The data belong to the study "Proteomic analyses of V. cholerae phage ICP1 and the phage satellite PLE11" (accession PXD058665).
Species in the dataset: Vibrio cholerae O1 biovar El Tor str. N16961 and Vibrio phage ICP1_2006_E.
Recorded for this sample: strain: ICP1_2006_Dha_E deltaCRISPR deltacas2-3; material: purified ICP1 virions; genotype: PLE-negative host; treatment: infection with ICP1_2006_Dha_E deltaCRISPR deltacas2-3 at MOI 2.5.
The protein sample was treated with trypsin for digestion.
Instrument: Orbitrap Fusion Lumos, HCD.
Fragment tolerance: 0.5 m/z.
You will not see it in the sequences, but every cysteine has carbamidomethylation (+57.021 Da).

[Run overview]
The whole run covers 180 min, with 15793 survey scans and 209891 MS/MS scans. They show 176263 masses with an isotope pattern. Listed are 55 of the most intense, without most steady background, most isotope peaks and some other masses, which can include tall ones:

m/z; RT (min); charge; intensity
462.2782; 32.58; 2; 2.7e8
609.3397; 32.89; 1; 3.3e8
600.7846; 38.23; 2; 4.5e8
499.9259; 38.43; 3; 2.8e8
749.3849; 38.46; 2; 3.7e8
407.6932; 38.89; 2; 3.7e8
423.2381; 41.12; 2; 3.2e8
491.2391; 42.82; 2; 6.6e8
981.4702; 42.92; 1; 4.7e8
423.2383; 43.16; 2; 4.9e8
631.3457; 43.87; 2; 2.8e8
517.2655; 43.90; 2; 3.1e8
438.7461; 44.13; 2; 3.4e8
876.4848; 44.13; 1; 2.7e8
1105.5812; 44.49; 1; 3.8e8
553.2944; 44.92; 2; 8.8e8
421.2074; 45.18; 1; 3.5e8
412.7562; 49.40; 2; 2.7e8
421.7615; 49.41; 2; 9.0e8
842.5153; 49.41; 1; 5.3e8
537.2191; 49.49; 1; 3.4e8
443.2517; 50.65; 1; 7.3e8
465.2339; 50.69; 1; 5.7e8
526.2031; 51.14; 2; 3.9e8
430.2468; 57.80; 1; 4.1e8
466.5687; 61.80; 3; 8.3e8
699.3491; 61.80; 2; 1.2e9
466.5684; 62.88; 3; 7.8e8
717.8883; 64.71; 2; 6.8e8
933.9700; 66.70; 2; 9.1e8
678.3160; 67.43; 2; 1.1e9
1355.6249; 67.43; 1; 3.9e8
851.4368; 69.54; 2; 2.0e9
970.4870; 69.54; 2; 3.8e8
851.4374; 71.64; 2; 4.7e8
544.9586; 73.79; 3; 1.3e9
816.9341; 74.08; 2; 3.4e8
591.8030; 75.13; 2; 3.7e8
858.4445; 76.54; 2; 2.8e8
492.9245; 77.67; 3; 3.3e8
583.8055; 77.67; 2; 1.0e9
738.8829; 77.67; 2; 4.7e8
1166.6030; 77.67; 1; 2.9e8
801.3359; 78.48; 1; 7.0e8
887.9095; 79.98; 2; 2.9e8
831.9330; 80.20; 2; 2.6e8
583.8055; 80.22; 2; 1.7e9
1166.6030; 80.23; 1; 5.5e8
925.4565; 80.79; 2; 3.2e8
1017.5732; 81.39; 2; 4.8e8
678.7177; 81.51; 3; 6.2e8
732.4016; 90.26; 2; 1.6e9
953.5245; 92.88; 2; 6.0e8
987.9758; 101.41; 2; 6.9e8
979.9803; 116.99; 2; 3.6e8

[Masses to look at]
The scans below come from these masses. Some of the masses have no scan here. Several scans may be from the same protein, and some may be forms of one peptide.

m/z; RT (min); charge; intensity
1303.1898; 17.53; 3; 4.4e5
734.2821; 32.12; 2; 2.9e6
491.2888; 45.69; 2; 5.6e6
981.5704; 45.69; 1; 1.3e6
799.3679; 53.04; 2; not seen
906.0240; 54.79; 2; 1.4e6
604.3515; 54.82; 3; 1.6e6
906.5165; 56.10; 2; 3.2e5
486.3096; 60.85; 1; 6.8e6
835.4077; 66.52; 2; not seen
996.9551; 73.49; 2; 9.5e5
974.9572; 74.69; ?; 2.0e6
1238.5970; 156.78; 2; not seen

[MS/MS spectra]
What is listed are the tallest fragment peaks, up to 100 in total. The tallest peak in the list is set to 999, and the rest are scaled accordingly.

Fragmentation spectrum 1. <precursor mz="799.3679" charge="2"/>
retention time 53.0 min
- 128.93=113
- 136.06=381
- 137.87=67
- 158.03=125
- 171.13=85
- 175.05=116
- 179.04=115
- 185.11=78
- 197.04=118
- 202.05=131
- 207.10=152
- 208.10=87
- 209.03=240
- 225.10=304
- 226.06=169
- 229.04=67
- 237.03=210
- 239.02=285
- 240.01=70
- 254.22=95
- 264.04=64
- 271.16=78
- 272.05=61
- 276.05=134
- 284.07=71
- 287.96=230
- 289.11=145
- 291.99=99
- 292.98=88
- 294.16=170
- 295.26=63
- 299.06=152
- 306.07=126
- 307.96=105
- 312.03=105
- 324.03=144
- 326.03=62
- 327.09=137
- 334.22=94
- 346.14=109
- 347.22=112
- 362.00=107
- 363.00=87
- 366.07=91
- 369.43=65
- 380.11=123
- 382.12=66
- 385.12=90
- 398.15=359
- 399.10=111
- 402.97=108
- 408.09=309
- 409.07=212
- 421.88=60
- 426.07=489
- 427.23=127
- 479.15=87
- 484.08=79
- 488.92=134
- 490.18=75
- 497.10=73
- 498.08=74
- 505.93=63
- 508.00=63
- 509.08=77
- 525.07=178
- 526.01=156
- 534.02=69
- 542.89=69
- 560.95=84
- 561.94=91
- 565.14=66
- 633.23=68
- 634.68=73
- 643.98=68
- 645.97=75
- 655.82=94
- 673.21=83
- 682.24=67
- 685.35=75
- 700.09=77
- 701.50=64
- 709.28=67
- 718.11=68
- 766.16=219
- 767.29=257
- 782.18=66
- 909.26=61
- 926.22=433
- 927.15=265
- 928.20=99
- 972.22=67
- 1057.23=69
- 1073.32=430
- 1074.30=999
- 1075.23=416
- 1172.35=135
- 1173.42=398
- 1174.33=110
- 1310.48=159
Annotation: {"y1": 175.05, "y5": 565.14, "y7": 709.28, "y8": 766.16, "y9": 926.22, "y10": 1073.32, "y11": 1172.35, "b2": 202.05, "b4": 426.07, "b5": 525.07, "y4-NH3": 385.12, "y9-NH3": 909.26, "b4-H2O": 408.09, "b5-NH3": 508.00, "a5": 497.10, "immonium Y": 136.06, "b4 13C": 427.23, "y9 13C": 927.15}
Candidates, best first:
1. NSSHVFCGGSYLGGR 99%
From: Trypsin, putative (VC_1649, Q9KRJ1, Vibrio cholerae)

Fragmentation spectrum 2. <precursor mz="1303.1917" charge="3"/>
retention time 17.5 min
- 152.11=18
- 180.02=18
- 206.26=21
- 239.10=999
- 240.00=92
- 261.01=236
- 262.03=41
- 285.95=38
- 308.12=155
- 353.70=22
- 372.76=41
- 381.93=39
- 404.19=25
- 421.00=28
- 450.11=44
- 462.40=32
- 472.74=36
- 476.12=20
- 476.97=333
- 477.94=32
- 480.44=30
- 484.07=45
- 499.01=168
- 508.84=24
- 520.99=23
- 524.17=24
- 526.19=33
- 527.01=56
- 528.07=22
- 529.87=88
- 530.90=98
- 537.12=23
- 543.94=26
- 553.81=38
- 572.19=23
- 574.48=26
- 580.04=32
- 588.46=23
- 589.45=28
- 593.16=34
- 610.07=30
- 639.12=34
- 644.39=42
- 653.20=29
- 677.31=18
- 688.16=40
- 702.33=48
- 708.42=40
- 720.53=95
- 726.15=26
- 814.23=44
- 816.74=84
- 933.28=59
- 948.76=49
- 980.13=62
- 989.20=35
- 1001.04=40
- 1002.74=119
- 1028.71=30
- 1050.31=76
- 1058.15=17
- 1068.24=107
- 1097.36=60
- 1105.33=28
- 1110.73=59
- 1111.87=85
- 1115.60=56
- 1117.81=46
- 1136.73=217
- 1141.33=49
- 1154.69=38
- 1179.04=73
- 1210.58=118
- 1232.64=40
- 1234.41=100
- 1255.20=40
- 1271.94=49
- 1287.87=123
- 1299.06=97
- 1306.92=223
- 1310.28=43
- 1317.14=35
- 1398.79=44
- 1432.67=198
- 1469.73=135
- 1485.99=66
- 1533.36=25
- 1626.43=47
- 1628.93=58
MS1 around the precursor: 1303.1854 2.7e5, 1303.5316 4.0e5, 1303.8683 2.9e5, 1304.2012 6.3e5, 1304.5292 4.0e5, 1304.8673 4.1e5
Annotation: nothing assigned
Candidates, best first: no confident match

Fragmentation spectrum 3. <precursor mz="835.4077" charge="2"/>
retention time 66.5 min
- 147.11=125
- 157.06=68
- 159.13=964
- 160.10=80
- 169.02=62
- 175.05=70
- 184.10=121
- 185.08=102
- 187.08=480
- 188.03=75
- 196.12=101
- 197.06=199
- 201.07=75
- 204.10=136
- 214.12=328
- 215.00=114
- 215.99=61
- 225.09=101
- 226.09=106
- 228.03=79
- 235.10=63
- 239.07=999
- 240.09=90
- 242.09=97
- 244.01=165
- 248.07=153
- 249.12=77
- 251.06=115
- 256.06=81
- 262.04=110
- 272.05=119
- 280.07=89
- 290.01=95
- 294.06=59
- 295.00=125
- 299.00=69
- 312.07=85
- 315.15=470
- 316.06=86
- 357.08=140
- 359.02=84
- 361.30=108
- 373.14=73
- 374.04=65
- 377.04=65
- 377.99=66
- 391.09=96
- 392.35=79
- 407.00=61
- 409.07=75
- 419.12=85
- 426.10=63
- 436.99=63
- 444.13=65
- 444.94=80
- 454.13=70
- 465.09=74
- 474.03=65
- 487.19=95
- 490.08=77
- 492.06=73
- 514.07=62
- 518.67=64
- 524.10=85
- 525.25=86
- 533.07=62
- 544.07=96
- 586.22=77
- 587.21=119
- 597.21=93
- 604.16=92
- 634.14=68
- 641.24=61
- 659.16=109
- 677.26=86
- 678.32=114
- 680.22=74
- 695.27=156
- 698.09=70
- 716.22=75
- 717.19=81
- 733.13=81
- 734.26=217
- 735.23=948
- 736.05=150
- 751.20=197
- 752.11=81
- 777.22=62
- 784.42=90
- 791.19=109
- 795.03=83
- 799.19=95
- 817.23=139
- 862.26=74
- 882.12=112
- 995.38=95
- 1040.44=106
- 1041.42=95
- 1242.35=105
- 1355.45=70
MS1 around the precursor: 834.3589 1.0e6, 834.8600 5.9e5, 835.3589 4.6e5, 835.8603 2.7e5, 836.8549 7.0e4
Annotation: {"y1": 147.11, "y2": 248.07, "y3": 361.30, "y5": 604.16, "y9": 1040.44, "y12++": 678.32, "b2": 187.08, "b3": 315.15, "b7": 717.19, "y5-H2O": 586.22, "b2-H2O": 169.02, "a2": 159.13, "a5": 487.19}
Candidates, best first:
1. SVQISDSSDFNELTK 99%
From: Trypsin, putative (VC_1649, Q9KRJ1, Vibrio cholerae)

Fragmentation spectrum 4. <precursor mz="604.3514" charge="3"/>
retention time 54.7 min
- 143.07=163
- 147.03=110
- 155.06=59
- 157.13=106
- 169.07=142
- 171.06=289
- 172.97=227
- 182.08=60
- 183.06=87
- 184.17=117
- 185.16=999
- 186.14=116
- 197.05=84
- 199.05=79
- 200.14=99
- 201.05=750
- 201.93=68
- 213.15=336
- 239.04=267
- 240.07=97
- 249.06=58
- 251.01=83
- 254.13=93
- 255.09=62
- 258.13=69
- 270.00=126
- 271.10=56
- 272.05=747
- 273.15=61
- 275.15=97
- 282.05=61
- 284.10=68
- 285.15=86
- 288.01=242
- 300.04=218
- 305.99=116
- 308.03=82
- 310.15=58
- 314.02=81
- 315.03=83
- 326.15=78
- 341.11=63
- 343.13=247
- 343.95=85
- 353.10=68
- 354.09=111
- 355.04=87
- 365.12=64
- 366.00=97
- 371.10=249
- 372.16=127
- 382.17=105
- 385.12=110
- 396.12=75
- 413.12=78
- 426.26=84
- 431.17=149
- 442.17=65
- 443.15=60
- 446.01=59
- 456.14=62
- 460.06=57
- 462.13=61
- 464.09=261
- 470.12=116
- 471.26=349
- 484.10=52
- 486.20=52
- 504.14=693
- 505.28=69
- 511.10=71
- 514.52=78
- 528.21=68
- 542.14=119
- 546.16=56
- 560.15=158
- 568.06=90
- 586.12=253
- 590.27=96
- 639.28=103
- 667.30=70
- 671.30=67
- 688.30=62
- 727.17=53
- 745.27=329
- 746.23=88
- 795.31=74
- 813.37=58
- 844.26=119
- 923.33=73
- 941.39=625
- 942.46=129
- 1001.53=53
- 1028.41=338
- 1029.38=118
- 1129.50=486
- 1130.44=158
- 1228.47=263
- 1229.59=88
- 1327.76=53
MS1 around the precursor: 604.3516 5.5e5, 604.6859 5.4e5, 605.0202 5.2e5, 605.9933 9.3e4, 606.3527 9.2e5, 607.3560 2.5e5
Annotation: {"y1": 147.03, "y2": 275.15, "y4": 431.17, "y5": 560.15, "y6": 688.30, "y7": 745.27, "y8": 844.26, "y9": 941.39, "y9++": 471.26, "y10": 1028.41, "y11": 1129.50, "y12": 1228.47, "y13": 1327.76, "b2": 213.15, "b3": 284.10, "b5": 484.10, "y2-NH3": 258.13, "y6-NH3": 671.30, "y9-H2O++": 462.13, "a2": 185.16, "a4": 385.12, "a5": 456.14, "y7 13C": 746.23, "y9 13C": 942.46, "y10 13C": 1029.38, "y11 13C": 1130.44, "y12 13C": 1229.59}
Candidates, best first:
1. VIAEAVVTSPVGQEGVKK 99%
From: Uncharacterized protein ORF79 (ORF79, F1D1A1, Vibrio phage ICP1)

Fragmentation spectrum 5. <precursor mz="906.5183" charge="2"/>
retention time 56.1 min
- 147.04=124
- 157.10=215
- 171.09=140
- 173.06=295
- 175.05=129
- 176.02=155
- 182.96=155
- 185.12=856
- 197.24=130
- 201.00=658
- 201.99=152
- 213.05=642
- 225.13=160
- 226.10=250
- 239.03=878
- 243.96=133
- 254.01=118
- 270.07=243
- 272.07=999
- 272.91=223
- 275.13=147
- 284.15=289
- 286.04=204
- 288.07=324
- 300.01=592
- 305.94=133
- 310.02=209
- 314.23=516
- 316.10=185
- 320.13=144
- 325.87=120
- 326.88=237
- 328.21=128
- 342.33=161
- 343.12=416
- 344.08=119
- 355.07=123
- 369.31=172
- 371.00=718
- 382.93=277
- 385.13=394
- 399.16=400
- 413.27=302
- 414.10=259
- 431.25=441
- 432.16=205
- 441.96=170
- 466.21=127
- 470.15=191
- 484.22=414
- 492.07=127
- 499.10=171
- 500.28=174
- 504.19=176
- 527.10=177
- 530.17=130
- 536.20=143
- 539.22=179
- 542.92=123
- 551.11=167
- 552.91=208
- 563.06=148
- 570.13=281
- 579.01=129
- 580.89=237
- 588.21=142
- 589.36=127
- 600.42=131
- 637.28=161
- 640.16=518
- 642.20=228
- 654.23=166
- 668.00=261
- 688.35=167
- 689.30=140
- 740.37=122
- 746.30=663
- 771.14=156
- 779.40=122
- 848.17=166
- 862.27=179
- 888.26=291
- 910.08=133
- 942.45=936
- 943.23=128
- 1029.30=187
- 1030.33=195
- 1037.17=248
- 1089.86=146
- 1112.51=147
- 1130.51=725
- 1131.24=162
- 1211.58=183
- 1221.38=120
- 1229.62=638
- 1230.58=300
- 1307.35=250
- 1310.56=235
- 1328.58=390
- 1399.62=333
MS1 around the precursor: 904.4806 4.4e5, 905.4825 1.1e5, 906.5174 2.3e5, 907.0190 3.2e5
Against scan 4, the neutral mass is about 0.99 Da heavier. The peaks in common include that scan's b2, b3, b5, y1, y2 and y4.
Annotation: {"y1": 147.04, "y2": 275.13, "y4": 431.25, "y6": 689.30, "y7": 746.30, "y9": 942.45, "y11": 1130.51, "y12": 1229.62, "y13": 1328.58, "y14": 1399.62, "b2": 213.05, "b3": 284.15, "b5": 484.22, "y11-H2O": 1112.51, "y12-H2O": 1211.58, "b5-H2O": 466.21, "a2": 185.12, "a4": 385.13, "b4 or y4-H2O": 413.27, "y12 13C": 1230.58}
Candidates, best first:
1. VIAEAVVTSPVGQ(+0.98)EGVKK 90%
From: Uncharacterized protein ORF79 (ORF79, F1D1A1, Vibrio phage ICP1)

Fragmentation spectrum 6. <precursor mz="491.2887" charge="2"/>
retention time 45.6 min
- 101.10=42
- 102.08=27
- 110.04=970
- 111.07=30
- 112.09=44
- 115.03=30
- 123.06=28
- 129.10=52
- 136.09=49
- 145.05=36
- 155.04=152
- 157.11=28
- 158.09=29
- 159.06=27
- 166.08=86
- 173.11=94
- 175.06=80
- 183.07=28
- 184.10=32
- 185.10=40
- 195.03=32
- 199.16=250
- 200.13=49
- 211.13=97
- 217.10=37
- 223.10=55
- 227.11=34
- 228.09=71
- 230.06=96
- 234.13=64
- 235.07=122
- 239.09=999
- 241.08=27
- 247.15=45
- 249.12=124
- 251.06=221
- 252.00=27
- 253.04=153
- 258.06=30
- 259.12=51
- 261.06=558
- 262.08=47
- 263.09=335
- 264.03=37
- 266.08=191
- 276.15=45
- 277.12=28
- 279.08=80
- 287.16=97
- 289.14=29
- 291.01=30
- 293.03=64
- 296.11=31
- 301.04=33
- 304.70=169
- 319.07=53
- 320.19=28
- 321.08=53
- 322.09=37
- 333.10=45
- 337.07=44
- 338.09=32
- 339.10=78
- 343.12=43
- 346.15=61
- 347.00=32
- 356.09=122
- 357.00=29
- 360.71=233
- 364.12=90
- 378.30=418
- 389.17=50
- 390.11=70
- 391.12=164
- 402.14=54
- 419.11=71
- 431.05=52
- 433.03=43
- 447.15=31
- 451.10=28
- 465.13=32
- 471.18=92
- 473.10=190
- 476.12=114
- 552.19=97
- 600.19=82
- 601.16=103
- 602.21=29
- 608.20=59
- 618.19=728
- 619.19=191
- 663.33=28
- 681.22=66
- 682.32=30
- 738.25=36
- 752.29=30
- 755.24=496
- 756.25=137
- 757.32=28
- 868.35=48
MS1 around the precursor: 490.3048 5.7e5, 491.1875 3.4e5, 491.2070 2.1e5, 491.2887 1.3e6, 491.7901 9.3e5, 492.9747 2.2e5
Annotation: {"y1": 166.08, "y2": 263.09, "y3": 419.11, "y5": 618.19, "y6": 755.24, "y6++": 378.30, "y7": 868.35, "b2": 227.11, "b3": 364.12, "y3-NH3": 402.14, "y4-NH3": 473.10, "y5-NH3": 601.16, "b3-H2O": 346.15, "a2": 199.16, "immonium H": 110.04, "y5-NH3 13C": 602.21, "y5 13C": 619.19, "y6 13C": 756.25}
Candidates, best first:
1. IIHQARPF 90%
From: Uncharacterized protein ORF79 (ORF79, F1D1A1, Vibrio phage ICP1)

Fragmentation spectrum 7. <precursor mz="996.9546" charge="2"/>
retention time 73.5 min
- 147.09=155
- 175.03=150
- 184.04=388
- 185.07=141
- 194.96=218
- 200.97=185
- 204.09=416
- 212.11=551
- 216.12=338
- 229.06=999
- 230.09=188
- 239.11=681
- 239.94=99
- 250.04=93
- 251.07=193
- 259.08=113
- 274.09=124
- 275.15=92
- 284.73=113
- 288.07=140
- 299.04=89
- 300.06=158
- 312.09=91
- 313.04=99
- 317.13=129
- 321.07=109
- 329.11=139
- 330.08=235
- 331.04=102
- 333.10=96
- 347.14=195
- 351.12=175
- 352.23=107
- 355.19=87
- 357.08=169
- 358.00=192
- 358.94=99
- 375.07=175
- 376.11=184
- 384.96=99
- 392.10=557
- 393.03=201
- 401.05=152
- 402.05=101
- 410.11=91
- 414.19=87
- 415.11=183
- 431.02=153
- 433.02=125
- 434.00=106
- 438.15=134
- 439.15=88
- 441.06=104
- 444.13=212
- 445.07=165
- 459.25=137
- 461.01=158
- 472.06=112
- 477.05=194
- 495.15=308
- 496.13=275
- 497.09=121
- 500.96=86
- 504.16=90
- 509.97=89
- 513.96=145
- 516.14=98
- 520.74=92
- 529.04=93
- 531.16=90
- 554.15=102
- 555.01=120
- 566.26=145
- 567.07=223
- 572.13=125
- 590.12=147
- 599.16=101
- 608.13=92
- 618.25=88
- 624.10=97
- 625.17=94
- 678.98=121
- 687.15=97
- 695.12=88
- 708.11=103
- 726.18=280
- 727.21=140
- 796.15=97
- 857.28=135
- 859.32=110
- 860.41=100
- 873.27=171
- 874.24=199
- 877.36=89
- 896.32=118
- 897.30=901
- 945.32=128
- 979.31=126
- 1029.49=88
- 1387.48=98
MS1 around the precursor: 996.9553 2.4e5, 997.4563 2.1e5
Annotation: {"y1": 147.09, "y2": 204.09, "y3": 351.12, "y4": 438.15, "y5": 495.15, "y6": 566.26, "y7": 726.18, "y8": 873.27, "b2": 229.06, "b3": 392.10, "y3-H2O": 333.10, "b2-NH3": 212.11, "b3-NH3": 375.07, "b5-NH3": 590.12, "a2": 200.97, "b3 13C": 393.03, "y7 13C": 727.21}
Candidates, best first:
1. NNYSQLTNNAFCAGSFGK 99%
From: Trypsin, putative (VC_1649, Q9KRJ1, Vibrio cholerae)

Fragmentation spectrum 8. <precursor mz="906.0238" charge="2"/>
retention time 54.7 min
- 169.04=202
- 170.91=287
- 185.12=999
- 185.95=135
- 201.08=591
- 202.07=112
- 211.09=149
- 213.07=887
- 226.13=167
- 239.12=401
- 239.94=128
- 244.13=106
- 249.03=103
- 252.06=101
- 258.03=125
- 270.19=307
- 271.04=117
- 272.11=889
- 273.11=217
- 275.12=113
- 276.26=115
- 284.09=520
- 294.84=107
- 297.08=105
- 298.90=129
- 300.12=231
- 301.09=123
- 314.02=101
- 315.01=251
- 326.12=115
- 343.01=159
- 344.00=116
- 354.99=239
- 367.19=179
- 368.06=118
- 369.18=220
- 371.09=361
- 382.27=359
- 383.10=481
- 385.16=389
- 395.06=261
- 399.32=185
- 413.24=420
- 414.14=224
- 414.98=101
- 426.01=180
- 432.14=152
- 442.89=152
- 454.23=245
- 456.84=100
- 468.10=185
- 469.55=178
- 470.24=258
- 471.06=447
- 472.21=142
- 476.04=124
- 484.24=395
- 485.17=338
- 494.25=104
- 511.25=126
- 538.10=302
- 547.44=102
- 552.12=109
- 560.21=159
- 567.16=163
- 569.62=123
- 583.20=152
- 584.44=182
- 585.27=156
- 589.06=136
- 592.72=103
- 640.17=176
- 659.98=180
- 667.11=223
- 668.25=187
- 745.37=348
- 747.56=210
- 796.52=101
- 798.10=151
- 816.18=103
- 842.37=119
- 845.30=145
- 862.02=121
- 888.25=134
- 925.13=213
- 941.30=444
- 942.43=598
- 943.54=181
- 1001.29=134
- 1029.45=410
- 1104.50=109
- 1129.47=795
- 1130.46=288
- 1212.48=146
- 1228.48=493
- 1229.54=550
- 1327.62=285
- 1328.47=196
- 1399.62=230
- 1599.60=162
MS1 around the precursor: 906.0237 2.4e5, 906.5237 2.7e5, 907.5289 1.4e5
Same neutral mass as scan 4, in a different charge state and at about the same time. The peaks in common include that scan's y2, y5, y7, y9, y9++, y11, y12 and y13.
Annotation: {"y2": 275.12, "y5": 560.21, "y7": 745.37, "y9": 941.30, "y9++": 471.06, "y11": 1129.47, "y12": 1228.48, "y13": 1327.62, "b2": 213.07, "b3": 284.09, "b4": 413.24, "b5": 484.24, "b6": 583.20, "y2-NH3": 258.03, "b4-H2O": 395.06, "a2": 185.12, "a4": 385.16, "y11 13C": 1130.46, "y13 13C": 1328.47}
Candidates, best first:
1. VIAEAVVTSPVGQEGVKK 99%
From: Uncharacterized protein ORF79 (ORF79, F1D1A1, Vibrio phage ICP1)

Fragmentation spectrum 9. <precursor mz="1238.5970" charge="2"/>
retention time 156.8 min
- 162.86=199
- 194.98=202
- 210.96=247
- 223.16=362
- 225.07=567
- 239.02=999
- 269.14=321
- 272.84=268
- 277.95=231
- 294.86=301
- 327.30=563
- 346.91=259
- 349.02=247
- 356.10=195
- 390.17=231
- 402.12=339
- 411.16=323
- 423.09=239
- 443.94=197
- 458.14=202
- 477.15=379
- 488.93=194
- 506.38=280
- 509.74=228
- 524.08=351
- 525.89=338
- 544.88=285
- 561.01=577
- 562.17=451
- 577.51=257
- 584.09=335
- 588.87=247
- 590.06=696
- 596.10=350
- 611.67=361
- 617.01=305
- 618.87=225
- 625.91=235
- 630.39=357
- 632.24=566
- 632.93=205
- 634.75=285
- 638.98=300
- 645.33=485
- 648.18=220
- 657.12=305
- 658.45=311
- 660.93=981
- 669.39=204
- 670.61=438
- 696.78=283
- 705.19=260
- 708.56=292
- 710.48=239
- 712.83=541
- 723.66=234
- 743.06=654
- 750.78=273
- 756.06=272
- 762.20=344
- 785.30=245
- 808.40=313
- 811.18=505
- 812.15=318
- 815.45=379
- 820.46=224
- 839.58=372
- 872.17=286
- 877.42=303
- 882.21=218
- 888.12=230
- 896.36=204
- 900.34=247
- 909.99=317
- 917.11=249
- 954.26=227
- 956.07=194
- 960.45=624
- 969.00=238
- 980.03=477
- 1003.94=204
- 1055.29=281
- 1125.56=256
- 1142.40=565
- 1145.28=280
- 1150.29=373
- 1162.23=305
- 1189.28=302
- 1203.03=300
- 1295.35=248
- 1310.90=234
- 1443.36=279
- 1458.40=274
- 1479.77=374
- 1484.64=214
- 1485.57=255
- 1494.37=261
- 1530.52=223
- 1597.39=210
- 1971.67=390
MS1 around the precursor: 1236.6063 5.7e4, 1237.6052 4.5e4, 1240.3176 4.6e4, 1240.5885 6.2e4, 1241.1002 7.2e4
Annotation: nothing assigned
Candidates, best first: not identified

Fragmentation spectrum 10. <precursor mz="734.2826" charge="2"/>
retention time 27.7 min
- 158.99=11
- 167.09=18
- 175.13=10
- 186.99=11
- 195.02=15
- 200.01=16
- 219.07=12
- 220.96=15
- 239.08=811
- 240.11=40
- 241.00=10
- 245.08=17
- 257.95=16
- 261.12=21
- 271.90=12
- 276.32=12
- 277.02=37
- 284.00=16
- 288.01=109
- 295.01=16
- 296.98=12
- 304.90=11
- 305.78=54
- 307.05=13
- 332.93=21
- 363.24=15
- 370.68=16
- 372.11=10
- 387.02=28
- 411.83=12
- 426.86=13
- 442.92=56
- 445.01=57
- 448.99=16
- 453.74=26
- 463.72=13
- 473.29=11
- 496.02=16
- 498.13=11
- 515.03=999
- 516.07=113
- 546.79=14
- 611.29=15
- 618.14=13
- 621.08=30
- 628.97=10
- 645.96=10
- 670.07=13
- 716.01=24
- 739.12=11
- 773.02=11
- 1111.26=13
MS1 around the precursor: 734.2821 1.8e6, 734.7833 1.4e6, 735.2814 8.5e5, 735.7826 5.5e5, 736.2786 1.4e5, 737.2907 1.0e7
Annotation: nothing assigned
Candidates, best first: no peptide assigned

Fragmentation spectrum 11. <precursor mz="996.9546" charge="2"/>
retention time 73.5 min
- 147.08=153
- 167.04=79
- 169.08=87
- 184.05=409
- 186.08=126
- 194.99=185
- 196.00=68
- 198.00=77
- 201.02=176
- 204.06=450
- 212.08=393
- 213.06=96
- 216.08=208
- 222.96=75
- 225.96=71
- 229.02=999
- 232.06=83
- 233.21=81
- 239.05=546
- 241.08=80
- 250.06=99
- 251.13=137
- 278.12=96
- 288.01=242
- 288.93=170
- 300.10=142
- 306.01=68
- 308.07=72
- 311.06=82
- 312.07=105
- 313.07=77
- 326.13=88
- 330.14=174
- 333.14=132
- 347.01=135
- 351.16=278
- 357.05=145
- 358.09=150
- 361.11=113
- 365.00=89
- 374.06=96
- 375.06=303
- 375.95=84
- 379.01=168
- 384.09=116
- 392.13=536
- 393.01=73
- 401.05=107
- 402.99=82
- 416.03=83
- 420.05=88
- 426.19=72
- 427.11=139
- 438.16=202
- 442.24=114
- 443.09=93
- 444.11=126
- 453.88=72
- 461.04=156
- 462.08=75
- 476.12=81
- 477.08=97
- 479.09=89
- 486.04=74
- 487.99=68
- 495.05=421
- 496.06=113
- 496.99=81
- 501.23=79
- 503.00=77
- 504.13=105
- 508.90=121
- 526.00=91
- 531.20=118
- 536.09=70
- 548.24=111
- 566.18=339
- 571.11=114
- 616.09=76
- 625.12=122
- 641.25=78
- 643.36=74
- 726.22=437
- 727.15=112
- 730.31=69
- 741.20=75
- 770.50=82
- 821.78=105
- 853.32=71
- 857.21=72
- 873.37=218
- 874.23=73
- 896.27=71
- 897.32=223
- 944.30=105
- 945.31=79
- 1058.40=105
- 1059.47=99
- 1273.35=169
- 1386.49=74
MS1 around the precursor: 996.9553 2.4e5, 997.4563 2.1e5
Same precursor as scan 7 and at about the same time. The peaks in common include scan 7's y1, y2, y3, y4, y5, y6, y7 and y8.
Annotation: {"y1": 147.08, "y2": 204.06, "y3": 351.16, "y4": 438.16, "y5": 495.05, "y6": 566.18, "y7": 726.22, "y8": 873.37, "y9": 944.30, "y10": 1058.40, "y12": 1273.35, "y13": 1386.49, "b2": 229.02, "b3": 392.13, "b4": 479.09, "y2-H2O": 186.08, "y3-H2O": 333.14, "y6-H2O": 548.24, "b2-NH3": 212.08, "b3-H2O": 374.06, "b3-NH3": 375.06, "b4-H2O": 461.04, "a2": 201.02, "b3-NH3 13C": 375.95, "b3 13C": 393.01, "y5 13C": 496.06, "y7 13C": 727.15, "y8 13C": 874.23, "y9 13C": 945.31}
Candidates, best first:
1. NNYSQLTNNAFCAGSFGK 99%
From: Trypsin, putative (VC_1649, Q9KRJ1, Vibrio cholerae)

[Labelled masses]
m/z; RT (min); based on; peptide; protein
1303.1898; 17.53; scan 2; unassigned; -
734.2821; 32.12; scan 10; unassigned; -
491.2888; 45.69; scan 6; IIHQARPF; ORF79
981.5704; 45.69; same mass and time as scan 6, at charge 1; IIHQARPF; ORF79
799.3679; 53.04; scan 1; NSSHVFCGGSYLGGR; Trypsin, putative (Q9KRJ1)
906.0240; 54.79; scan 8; VIAEAVVTSPVGQEGVKK; ORF79
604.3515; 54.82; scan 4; VIAEAVVTSPVGQEGVKK; ORF79
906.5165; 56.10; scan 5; VIAEAVVTSPVGQ(+0.98)EGVKK; ORF79
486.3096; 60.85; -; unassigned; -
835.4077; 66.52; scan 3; SVQISDSSDFNELTK; Trypsin, putative (Q9KRJ1)
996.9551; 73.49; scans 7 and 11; NNYSQLTNNAFCAGSFGK; Trypsin, putative (Q9KRJ1)
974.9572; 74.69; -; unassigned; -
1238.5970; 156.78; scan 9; unassigned; -

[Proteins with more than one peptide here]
- Scans 1, 3, 7 and 11: 3 peptides of Trypsin, putative (VC_1649, Q9KRJ1, Vibrio cholerae). These scans cover residues 54-68, 137-151 and 201-218 of its 548 residues.
- Scans 4, 5, 6 and 8: 2 peptides of Uncharacterized protein ORF79 (ORF79, F1D1A1, Vibrio phage ICP1). These scans cover residues 300-325 of its 325 residues.